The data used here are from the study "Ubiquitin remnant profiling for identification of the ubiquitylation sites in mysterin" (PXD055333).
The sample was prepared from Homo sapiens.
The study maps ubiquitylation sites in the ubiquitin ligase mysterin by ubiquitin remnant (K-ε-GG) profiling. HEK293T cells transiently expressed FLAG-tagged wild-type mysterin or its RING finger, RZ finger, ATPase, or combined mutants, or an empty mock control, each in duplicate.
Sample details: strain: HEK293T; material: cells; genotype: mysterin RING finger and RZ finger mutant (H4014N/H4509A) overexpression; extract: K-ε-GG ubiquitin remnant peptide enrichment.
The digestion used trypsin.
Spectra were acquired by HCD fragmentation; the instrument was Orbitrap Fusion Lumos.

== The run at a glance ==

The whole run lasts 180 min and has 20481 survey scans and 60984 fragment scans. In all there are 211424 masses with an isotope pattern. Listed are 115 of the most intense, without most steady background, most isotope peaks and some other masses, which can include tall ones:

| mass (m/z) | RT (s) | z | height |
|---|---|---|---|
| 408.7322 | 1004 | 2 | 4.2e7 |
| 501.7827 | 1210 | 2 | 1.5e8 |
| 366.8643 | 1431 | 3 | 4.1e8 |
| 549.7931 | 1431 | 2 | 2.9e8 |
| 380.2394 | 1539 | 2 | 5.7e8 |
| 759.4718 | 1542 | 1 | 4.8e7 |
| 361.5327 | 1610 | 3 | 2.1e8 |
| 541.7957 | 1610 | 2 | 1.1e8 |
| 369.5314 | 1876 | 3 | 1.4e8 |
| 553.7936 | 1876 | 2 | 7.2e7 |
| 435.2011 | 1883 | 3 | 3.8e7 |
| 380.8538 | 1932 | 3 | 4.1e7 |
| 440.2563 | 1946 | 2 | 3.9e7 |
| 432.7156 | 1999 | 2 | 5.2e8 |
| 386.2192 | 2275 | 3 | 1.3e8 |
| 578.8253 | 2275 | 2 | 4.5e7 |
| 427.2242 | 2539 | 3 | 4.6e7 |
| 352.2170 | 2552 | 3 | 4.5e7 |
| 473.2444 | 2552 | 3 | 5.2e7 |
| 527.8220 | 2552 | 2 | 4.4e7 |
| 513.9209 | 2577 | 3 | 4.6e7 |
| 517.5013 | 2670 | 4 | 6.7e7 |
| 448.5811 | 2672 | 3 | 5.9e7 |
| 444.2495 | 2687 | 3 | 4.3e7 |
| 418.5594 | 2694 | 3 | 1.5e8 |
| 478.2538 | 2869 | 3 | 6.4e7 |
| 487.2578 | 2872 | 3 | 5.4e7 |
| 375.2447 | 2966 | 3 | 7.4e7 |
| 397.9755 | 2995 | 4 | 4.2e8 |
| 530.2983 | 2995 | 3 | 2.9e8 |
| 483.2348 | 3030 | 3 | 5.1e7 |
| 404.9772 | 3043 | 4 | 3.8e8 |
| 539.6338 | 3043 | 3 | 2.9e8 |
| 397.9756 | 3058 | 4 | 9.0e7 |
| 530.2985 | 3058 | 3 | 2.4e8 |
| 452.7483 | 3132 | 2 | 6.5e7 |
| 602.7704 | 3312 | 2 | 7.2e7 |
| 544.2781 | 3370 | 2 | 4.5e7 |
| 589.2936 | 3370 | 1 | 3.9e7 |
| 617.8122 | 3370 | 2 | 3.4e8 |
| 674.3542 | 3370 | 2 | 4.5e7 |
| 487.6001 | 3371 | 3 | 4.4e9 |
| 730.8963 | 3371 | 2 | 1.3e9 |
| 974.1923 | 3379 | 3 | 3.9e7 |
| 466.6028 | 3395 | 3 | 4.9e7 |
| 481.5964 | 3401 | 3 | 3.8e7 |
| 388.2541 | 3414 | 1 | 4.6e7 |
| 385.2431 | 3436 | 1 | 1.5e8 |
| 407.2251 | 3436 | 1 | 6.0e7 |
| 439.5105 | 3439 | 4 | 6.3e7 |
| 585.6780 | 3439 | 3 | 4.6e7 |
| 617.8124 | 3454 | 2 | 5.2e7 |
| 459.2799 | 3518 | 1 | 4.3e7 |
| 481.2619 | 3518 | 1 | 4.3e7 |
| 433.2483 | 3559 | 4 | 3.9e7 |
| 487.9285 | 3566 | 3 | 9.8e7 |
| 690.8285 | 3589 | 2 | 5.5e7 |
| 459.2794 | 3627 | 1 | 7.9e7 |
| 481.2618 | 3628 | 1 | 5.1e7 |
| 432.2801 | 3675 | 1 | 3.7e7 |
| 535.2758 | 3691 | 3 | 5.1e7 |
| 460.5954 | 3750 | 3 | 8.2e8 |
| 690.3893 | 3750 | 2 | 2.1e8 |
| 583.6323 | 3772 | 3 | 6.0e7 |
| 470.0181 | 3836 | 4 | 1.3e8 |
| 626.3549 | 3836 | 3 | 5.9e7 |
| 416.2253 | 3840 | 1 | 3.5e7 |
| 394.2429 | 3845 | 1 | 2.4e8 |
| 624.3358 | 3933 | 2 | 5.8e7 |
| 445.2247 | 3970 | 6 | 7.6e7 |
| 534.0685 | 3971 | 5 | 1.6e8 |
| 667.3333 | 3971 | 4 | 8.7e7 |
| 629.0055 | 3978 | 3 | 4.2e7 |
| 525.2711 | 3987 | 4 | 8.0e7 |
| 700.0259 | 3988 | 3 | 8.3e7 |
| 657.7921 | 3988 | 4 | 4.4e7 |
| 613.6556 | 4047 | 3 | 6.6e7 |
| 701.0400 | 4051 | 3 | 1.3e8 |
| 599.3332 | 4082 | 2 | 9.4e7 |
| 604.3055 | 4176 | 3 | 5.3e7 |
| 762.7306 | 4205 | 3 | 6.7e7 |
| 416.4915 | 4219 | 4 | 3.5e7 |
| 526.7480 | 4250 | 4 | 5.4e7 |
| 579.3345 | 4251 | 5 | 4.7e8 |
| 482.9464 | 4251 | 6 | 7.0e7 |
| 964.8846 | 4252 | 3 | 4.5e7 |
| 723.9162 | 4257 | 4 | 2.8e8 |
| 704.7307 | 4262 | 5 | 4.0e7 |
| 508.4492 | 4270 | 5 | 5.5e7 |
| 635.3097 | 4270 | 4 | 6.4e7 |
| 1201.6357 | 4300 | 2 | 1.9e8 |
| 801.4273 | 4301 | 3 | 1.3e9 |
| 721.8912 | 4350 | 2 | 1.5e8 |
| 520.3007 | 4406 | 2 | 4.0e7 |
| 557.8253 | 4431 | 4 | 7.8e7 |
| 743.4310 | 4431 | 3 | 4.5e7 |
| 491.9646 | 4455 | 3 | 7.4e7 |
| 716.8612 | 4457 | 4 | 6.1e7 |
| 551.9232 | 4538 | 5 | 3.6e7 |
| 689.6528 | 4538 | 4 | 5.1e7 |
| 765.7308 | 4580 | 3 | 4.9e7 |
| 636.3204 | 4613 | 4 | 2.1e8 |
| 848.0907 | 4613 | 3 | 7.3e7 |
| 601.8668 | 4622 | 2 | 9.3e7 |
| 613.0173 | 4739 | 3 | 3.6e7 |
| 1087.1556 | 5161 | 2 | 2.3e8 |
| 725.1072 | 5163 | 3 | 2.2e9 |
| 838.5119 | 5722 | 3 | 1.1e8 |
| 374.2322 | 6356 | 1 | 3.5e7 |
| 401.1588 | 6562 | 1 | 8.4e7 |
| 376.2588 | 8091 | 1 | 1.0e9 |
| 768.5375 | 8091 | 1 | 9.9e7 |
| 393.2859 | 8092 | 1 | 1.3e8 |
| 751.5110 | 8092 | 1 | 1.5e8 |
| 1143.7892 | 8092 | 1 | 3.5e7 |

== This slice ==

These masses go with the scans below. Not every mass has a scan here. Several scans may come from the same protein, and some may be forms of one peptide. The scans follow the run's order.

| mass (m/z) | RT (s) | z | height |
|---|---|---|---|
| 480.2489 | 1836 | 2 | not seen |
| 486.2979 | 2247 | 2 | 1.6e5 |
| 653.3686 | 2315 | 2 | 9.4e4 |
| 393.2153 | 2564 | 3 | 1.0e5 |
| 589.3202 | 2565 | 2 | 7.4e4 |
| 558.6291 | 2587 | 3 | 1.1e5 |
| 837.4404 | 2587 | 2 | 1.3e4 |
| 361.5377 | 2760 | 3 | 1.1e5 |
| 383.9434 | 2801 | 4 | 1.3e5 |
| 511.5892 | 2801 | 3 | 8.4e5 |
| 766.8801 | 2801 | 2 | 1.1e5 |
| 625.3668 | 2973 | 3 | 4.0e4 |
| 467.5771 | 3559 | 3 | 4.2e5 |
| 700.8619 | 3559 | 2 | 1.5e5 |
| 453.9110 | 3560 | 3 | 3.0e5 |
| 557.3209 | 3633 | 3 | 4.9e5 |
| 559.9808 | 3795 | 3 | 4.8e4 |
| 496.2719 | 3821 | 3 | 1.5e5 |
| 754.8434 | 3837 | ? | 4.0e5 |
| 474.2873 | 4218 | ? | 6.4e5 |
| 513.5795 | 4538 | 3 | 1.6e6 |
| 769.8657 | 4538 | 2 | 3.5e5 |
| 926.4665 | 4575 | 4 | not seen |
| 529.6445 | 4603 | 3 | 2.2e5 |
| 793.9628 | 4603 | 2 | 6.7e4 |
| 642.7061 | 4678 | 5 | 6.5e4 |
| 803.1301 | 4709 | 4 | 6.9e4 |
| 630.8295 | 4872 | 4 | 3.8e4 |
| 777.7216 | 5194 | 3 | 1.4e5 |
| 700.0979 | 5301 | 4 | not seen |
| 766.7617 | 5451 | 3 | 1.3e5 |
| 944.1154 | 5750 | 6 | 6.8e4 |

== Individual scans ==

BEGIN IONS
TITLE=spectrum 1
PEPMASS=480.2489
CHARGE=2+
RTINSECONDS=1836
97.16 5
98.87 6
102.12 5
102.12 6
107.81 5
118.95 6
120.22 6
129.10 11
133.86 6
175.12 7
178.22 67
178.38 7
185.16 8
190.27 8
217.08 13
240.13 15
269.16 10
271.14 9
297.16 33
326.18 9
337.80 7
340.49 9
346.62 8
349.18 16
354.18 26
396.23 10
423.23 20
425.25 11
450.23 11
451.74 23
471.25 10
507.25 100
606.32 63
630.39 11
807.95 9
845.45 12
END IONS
Candidates:
1. (pyro)-QK(gg)VGTSSR (99%)
Source protein: E3 ubiquitin-protein ligase makorin-1 (MKRN1, Q9UHC7)
Fragment matches: 175.12 -> y1+, 297.16 -> b5-H2O++, 326.18 -> a2+, 349.18 -> y3+, 354.18 -> b2+, 425.25 -> a3+, 450.23 -> y4+, 471.25 -> parent-H2O++, 507.25 -> y5+, 606.32 -> y6+

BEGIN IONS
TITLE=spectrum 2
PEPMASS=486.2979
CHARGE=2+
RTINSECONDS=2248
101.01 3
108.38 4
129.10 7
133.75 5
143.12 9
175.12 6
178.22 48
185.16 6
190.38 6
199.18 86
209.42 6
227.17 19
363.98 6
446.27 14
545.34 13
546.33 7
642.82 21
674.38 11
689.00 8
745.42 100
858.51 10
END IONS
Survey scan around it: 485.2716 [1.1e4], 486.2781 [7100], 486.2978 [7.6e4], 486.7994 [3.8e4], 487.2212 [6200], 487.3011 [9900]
Candidates:
1. LIAEVK(gg)GK (95%)
Source protein: Kinetochore protein Spc25 (SPC25, Q9HBM1)
Fragment matches: 129.10 -> y1-H2O+, 199.18 -> a2+, 227.17 -> b2+, 446.27 -> y3+, 545.34 -> y4+, 674.38 -> y5+, 745.42 -> y6+, 858.51 -> y7+

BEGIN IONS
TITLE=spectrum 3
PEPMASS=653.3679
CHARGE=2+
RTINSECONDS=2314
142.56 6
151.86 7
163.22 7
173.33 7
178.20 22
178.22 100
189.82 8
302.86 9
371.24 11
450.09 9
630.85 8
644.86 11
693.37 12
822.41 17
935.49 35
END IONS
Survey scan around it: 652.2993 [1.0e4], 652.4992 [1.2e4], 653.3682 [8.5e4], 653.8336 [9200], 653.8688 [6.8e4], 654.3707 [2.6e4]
Candidates:
1. K(gg)KLEQLYNR (65%)
2. KK(gg)LEQLYNR (25%)
Source protein: DCN1-like protein 1 (DCUN1D1, Q96GG9)
Fragment matches under the best match: 371.24 -> b2+, 644.86 -> parent-NH3++, 693.37 -> y5+, 822.41 -> y6+, 935.49 -> y7+

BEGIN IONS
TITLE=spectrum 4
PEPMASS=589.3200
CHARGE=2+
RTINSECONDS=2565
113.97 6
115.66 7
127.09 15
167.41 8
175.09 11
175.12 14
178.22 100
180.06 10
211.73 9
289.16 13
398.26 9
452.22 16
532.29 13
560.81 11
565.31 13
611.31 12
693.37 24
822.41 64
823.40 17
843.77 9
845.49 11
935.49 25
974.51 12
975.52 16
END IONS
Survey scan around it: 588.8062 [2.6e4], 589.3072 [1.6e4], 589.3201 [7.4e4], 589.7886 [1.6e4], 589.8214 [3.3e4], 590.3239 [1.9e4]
Candidates:
1. K(gg)LEQLYNR (99%)
Source protein: DCN1-like protein 1 (DCUN1D1, Q96GG9)
Fragment matches: 175.12 -> y1+, 289.16 -> y2+, 452.22 -> y3+, 565.31 -> y4+, 693.37 -> y5+, 822.41 -> y6+, 935.49 -> y7+

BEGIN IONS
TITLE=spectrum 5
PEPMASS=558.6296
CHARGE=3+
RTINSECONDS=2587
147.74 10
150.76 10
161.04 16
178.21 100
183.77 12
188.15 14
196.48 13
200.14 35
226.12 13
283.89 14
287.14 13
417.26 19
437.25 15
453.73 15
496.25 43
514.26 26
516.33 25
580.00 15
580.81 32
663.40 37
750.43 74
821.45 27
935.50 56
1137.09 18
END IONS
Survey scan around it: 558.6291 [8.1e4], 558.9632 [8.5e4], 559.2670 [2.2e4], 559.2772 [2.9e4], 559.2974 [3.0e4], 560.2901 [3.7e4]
Candidates:
1. QVTGQPQNASFVK(gg)R (99%)
Source protein: Torsin-1A-interacting protein 1 (TOR1AIP1, Q5JTV8)
Fragment matches: 200.14 -> a2+, 226.12 -> int. QP, 287.14 -> int. TGQ, 417.26 -> y2+, 496.25 -> b5-H2O+, 514.26 -> b5+, 516.33 -> y3+, 580.81 -> y9++, 663.40 -> y4+, 750.43 -> y5+, 821.45 -> y6+, 935.50 -> y7+

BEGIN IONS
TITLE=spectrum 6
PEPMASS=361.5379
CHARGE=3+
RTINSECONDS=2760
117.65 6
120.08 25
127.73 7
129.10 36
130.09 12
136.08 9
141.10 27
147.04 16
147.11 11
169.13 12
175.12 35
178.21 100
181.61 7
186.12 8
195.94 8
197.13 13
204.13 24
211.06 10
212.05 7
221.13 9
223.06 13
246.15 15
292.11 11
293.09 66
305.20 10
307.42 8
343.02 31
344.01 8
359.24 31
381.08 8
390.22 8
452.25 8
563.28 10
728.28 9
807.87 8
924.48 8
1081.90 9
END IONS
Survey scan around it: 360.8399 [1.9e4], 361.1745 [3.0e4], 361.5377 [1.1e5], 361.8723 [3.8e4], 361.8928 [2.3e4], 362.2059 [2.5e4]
Candidates: no reliable match

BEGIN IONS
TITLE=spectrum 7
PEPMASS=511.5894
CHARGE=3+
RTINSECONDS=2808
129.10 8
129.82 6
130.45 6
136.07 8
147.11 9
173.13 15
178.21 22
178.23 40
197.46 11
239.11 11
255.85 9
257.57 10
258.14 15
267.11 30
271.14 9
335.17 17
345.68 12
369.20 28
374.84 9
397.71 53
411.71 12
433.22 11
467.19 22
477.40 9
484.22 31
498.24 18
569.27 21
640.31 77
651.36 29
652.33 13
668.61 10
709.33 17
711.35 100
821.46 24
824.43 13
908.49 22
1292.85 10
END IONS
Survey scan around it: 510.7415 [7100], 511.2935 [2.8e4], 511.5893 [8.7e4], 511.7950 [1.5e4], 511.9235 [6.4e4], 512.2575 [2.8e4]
Candidates:
1. HEAEK(gg)LAAAYGMK (99%)
Source protein: Ras-related protein Rab-39B (RAB39B, Q96DA2)
Fragment matches: 129.10 -> y1-H2O+, 136.07 -> imm. Y, 147.11 -> y1+, 239.11 -> a2+, 267.11 -> b2+, 335.17 -> y3+, 411.71 -> b6++, 467.19 -> b4+, 498.24 -> y4+, 569.27 -> y5+, 640.31 -> y6+, 709.33 -> b5+, 711.35 -> y7+, 824.43 -> y8+

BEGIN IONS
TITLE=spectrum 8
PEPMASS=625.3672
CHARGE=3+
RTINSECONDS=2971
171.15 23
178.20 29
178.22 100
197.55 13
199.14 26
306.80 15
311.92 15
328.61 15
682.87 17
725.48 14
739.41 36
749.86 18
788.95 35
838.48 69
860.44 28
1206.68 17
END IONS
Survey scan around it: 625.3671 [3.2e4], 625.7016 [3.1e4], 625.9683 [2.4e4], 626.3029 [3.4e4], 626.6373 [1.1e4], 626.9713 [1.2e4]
Candidates:
1. VVVVILDK(gg)EHRPVEK (75%)
2. VVVVILDKEHRPVEK(gg) (15%)
Source protein: Mitotic spindle assembly checkpoint protein MAD2B (MAD2L2, Q9UI95)
Fragment matches under the best match: 171.15 -> a2+, 199.14 -> b2+, 682.87 -> y10++, 739.41 -> y11++, 788.95 -> y12++, 838.48 -> y13++

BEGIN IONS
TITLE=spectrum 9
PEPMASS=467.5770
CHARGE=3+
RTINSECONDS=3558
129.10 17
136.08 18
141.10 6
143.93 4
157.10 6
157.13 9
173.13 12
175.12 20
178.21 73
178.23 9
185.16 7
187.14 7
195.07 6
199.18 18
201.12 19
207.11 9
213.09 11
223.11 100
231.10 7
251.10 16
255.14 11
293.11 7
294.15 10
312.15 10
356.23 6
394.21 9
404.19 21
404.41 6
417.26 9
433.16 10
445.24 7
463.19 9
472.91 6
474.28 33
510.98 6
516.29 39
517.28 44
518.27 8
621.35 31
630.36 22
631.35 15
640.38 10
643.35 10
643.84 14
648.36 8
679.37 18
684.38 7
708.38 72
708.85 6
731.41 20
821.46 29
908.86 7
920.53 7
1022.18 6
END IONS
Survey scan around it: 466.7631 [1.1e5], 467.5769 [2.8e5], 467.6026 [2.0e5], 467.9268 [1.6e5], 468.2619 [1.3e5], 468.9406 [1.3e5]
Candidates:
1. SYETVLSFGK(gg)R (99%)
Source protein: Receptor expression-enhancing protein 4 (REEP4, Q9H6H4)
Fragment matches: 136.08 -> imm. Y, 175.12 -> y1+, 223.11 -> a2+, 251.10 -> b2+, 417.26 -> y2+, 463.19 -> b4-H2O+, 474.28 -> y3+, 621.35 -> y4+, 708.38 -> y5+, 821.46 -> y6+, 920.53 -> y7+

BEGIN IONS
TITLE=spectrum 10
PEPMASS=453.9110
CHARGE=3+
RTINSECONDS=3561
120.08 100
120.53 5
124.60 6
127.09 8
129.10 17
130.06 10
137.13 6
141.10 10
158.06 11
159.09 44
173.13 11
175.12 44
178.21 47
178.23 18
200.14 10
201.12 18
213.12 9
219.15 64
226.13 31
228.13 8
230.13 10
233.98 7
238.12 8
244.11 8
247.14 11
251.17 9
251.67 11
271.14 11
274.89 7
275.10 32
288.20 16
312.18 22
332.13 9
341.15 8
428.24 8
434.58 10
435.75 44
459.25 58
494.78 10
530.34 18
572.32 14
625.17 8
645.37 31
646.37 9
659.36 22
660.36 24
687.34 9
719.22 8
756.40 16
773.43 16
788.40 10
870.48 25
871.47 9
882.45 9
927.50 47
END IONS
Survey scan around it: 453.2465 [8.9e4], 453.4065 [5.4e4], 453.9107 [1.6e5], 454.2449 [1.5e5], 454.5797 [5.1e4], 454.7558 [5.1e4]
Candidates:
1. FVWGPQDK(gg)LR (99%)
Source protein: Opioid growth factor receptor (OGFR, Q9NZT2)
Fragment matches: 120.08 -> imm. F, 159.09 -> imm. W, 175.12 -> y1+, 219.15 -> a2+, 244.11 -> int. WG, 247.14 -> b2+, 288.20 -> y2+, 341.15 -> int. PQD, 435.75 -> y6++, 530.34 -> y3+, 645.37 -> y4+, 756.40 -> y5-NH3+, 773.43 -> y5+, 870.48 -> y6+, 927.50 -> y7+

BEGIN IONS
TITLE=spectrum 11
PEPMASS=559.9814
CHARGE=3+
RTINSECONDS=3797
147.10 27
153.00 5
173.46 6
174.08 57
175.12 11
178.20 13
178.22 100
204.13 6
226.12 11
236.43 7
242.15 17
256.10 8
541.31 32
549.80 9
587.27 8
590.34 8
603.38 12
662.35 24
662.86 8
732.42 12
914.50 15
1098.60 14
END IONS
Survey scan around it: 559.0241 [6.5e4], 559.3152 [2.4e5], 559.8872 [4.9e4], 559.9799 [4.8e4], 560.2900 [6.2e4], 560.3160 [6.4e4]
Candidates:
1. LQLPGAPSPLEK(gg)ASR (90%)
Source protein: Proline-rich protein 14 (PRR14, Q9BWN1)
Fragment matches: 175.12 -> y1+, 226.12 -> int. PGA, 242.15 -> b2+, 549.80 -> y9++, 662.35 -> y12++, 914.50 -> y7+, 1098.60 -> y9+

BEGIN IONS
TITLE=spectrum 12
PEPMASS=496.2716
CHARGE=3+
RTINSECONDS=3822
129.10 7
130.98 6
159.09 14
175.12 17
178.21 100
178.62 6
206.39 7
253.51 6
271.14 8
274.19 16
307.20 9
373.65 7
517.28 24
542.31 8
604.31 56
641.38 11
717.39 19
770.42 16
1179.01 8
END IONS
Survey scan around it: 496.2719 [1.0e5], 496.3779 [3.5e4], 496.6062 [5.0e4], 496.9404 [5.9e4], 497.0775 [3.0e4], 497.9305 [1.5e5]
Candidates:
1. LK(gg)WVEISNEVR (99%)
Source protein: Nucleolar transcription factor 1 (UBTF, P17480)
Fragment matches: 159.09 -> imm. W, 175.12 -> y1+, 274.19 -> y2+, 517.28 -> y4+, 542.31 -> b3+, 604.31 -> y5+, 641.38 -> b4+, 717.39 -> y6+, 770.42 -> b5+

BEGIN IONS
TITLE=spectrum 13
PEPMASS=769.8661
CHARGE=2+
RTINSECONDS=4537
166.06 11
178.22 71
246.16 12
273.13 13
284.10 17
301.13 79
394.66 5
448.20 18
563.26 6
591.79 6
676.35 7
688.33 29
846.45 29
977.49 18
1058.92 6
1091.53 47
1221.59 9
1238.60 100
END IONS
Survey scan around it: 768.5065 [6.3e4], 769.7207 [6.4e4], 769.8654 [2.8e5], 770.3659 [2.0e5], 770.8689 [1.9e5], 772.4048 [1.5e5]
Candidates:
1. YHFNMGLLMGEAR (99%)
Source protein: Glutamine--tRNA ligase (QARS1, P47897)
Fragment matches: 246.16 -> y2+, 273.13 -> a2+, 301.13 -> b2+, 448.20 -> b3+, 563.26 -> y5+, 676.35 -> y6+, 688.33 -> y12++, 846.45 -> y8+, 977.49 -> y9+, 1091.53 -> y10+, 1221.59 -> y11-NH3+, 1238.60 -> y11+

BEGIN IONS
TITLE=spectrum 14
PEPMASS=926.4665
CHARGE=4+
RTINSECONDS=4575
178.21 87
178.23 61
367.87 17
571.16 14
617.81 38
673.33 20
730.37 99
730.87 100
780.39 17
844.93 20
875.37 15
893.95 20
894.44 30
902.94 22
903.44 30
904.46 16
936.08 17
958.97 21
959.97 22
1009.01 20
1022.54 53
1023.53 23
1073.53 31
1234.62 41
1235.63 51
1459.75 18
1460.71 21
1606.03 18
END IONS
Candidates:
1. RPPLK(gg)EFFVDDSEEIVEVPQPDPNQPKPEGR (60%)
Source protein: Disco-interacting protein 2 homolog B (DIP2B, Q9P265), if the peptide is right
Fragment matches: 617.81 -> y11++, 673.33 -> y12-NH3++, 730.37 -> y13++, 730.87 -> y13++ iso1, 893.95 -> y16++, 894.44 -> b22+++, 958.97 -> b15++, 1022.54 -> y9+, 1234.62 -> y11+, 1235.63 -> y11+ iso1

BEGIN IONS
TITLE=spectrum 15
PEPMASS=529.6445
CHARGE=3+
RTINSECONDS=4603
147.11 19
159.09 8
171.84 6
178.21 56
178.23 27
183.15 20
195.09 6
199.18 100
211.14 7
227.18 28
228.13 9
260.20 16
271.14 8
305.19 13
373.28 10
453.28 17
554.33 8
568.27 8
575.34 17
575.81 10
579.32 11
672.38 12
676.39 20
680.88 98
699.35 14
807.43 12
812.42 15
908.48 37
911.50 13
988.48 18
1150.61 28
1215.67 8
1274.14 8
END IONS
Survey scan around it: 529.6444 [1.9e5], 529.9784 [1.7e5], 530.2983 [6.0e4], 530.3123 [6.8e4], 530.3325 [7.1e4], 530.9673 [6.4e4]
Candidates:
1. LIPLK(gg)TMTSDILK (99%)
Source protein: Mitotic spindle assembly checkpoint protein MAD2B (MAD2L2, Q9UI95)
Fragment matches: 147.11 -> y1+, 183.15 -> int. IP-CO, 199.18 -> a2+, 211.14 -> int. IP, 227.18 -> b2+, 260.20 -> y2+, 373.28 -> y3+, 453.28 -> int. PLK(gg), 554.33 -> int. PLK(gg)T, 575.34 -> y5+, 575.81 -> y9++, 676.39 -> y6+, 680.88 -> y11++, 807.43 -> y7+, 908.48 -> y8+, 1150.61 -> y9+

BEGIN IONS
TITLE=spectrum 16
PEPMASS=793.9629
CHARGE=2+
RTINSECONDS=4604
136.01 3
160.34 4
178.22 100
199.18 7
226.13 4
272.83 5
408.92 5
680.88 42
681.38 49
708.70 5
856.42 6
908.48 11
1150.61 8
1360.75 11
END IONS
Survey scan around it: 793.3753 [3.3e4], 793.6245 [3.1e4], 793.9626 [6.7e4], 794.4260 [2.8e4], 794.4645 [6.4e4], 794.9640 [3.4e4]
Same neutral mass as scan 15, at another charge and at about the same time. The peaks in common include scan 15's y8+, y9+ and y11++.
Candidates:
1. LIPLK(gg)TMTSDILK (85%)
Source protein: Mitotic spindle assembly checkpoint protein MAD2B (MAD2L2, Q9UI95)
Fragment matches: 199.18 -> a2+, 680.88 -> y11++, 681.38 -> y11++ iso1, 908.48 -> y8+, 1150.61 -> y9+, 1360.75 -> y11+

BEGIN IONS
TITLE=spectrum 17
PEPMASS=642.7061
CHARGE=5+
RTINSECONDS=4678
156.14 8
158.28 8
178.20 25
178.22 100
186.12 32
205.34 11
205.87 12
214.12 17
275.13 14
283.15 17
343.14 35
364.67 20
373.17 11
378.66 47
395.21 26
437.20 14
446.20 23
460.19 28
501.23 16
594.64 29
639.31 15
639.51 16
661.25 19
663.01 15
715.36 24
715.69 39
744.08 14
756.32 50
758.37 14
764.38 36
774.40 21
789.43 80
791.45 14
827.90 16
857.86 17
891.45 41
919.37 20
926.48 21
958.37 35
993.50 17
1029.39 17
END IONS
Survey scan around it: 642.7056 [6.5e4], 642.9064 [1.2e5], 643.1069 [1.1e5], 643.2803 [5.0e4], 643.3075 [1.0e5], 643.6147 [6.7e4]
Candidates:
1. HHHTDGAYFGTGFPHMLFMVHPEYRPK (90%)
Source protein: Casein kinase II subunit beta (CSNK2B, P67870)
Fragment matches: 275.13 -> b2+, 343.14 -> b6++, 378.66 -> b7++, 395.21 -> y6++, 460.19 -> b8++, 594.64 -> y14+++, 715.36 -> y18+++, 715.69 -> y18+++ iso1, 756.32 -> b7+, 764.38 -> y19+++, 774.40 -> y12++, 789.43 -> y6+, 891.45 -> y14++, 919.37 -> b8+, 926.48 -> y7+, 993.50 -> y16++

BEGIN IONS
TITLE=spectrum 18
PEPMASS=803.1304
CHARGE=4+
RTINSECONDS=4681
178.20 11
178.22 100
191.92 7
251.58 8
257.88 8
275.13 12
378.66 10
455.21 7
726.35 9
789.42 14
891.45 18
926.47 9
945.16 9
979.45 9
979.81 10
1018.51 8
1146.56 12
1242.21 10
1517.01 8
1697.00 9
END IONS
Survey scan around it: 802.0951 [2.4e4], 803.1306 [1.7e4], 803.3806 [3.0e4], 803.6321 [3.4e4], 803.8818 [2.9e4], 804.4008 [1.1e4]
The same neutral mass as scan 17, at another charge and at about the same time. The peaks in common include that scan's b2+, b7++, y6+, y7+ and y14++.
Candidates:
1. HHHTDGAYFGTGFPHMLFMVHPEYRPK (60%)
Source protein: Casein kinase II subunit beta (CSNK2B, P67870), if the peptide is right
Fragment matches: 275.13 -> b2+, 378.66 -> b7++, 789.42 -> y6+, 891.45 -> y14++, 926.47 -> y7+

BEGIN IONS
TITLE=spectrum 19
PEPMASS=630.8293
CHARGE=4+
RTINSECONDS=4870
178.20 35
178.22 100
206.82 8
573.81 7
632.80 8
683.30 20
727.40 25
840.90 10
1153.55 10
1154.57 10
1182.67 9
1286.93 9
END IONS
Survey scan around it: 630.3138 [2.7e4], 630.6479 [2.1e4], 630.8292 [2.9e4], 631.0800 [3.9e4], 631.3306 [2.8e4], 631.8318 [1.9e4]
Candidates:
1. KQELEVLTANIQDLK(gg)EEYSR (60%)
Source protein: Kinetochore protein Spc25 (SPC25, Q9HBM1), if the peptide is right
Fragment matches: 632.80 -> y9-NH3++, 683.30 -> y5+, 727.40 -> b6+, 840.90 -> y13++, 1153.55 -> y8+

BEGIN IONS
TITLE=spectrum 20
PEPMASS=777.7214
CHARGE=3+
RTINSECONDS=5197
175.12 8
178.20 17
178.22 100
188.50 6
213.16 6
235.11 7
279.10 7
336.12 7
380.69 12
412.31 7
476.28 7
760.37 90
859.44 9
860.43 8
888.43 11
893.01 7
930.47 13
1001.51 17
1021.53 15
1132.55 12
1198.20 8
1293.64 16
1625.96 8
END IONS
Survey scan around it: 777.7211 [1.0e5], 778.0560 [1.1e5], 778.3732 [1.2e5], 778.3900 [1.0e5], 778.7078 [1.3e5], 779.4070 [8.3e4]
Candidates:
1. GDC(cam)TVLK(gg)PTLMAAVPEIMDR (90%)
Source protein: Long-chain-fatty-acid--CoA ligase 4 (ACSL4, O60488)
Fragment matches: 175.12 -> y1+, 213.16 -> int. VL, 380.69 -> y6++, 760.37 -> y6+, 859.44 -> y7+, 860.43 -> a7+, 888.43 -> b7+, 930.47 -> y8+, 1001.51 -> y9+, 1021.53 -> b18++, 1132.55 -> y10+

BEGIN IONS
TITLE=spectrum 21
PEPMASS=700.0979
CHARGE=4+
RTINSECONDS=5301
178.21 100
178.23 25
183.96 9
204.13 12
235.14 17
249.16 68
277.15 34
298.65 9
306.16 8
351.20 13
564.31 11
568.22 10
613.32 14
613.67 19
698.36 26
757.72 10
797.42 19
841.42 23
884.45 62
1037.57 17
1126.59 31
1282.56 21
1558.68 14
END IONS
Candidates:
1. IYVASVHQDLSDDDIK(gg)SVFEAFGK (90%)
Source protein: Poly(U)-binding-splicing factor PUF60 (PUF60, Q9UHX1)
Fragment matches: 204.13 -> y2+, 249.16 -> a2+, 277.15 -> b2+, 351.20 -> y3+, 698.36 -> y6+, 797.42 -> y7+, 884.45 -> y8+, 1126.59 -> b10+

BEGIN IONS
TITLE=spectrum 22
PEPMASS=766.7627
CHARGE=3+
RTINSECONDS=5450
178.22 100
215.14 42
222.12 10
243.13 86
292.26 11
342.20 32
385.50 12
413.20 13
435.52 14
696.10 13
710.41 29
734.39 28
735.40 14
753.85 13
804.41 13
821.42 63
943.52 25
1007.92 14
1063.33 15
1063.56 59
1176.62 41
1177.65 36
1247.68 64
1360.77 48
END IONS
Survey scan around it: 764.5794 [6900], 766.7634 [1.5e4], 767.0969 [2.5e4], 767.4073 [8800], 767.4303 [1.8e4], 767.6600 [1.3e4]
Candidates:
1. LEVAPISDIIAIK(gg)SPDTFVR (99%)
Source protein: Electron transfer flavoprotein subunit alpha, mitochondrial (ETFA, P13804)
Fragment matches: 215.14 -> a2+, 243.13 -> b2+, 342.20 -> b3+, 710.41 -> b7+, 734.39 -> y6+, 821.42 -> y7+, 943.52 -> y16++, 1063.56 -> y8+, 1247.68 -> y10+, 1360.77 -> y11+

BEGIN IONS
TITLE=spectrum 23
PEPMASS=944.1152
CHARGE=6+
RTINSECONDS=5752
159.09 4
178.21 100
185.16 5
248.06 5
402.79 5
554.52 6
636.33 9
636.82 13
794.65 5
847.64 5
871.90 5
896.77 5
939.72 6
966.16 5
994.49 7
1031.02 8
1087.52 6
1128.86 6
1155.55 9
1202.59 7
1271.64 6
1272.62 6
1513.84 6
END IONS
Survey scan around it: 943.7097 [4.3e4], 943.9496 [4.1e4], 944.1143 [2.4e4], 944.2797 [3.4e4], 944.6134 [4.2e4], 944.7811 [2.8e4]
Candidates: no peptide assigned

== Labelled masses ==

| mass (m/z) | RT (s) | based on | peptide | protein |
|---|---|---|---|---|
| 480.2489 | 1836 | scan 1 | (pyro)-QK(gg)VGTSSR | MKRN1 |
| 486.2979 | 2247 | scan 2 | LIAEVK(gg)GK | SPC25 |
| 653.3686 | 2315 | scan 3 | K(gg)KLEQLYNR (site uncertain) | DCUN1D1 |
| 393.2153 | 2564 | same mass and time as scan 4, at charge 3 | K(gg)LEQLYNR | DCUN1D1 |
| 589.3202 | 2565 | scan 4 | K(gg)LEQLYNR | DCUN1D1 |
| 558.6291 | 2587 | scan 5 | QVTGQPQNASFVK(gg)R | TOR1AIP1 |
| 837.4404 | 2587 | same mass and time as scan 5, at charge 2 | QVTGQPQNASFVK(gg)R | TOR1AIP1 |
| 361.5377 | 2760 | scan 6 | unknown | - |
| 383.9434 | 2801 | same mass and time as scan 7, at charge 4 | HEAEK(gg)LAAAYGMK | RAB39B |
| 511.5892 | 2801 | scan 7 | HEAEK(gg)LAAAYGMK | RAB39B |
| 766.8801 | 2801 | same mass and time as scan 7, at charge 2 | HEAEK(gg)LAAAYGMK | RAB39B |
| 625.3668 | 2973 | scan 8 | VVVVILDK(gg)EHRPVEK (site uncertain) | MAD2L2 |
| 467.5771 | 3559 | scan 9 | SYETVLSFGK(gg)R | REEP4 |
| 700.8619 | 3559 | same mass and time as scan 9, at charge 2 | SYETVLSFGK(gg)R | REEP4 |
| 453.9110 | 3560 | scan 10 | FVWGPQDK(gg)LR | OGFR |
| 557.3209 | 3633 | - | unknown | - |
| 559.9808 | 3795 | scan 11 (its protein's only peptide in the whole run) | LQLPGAPSPLEK(gg)ASR | PRR14 (rests on one peptide) |
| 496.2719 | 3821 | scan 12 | LK(gg)WVEISNEVR | UBTF |
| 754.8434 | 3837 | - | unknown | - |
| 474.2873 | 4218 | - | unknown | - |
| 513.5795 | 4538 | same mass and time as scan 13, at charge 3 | YHFNMGLLMGEAR | QARS1 |
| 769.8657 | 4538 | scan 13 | YHFNMGLLMGEAR | QARS1 |
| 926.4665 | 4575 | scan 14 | RPPLK(gg)EFFVDDSEEIVEVPQPDPNQPKPEGR (uncertain) | DIP2B, if the peptide is right |
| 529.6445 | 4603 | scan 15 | LIPLK(gg)TMTSDILK | MAD2L2 |
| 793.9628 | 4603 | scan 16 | LIPLK(gg)TMTSDILK | MAD2L2 |
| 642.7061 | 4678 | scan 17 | HHHTDGAYFGTGFPHMLFMVHPEYRPK | CSNK2B |
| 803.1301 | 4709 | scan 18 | HHHTDGAYFGTGFPHMLFMVHPEYRPK (uncertain) | CSNK2B, if the peptide is right |
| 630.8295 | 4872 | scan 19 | KQELEVLTANIQDLK(gg)EEYSR (uncertain) | SPC25, if the peptide is right |
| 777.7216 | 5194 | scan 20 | GDC(cam)TVLK(gg)PTLMAAVPEIMDR | ACSL4 |
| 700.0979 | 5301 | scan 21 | IYVASVHQDLSDDDIK(gg)SVFEAFGK | PUF60 |
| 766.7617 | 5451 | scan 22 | LEVAPISDIIAIK(gg)SPDTFVR | ETFA |
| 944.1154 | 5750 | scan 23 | unknown | - |

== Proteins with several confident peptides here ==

- Scans 3 and 4: 2 peptides of DCN1-like protein 1 (DCUN1D1, Q96GG9). These scans cover residues 63-71 of its 259 residues.
- Scans 8, 15 and 16: 2 peptides of Mitotic spindle assembly checkpoint protein MAD2B (MAD2L2, Q9UI95). These scans cover residues 83-97 and 186-198 of its 211 residues.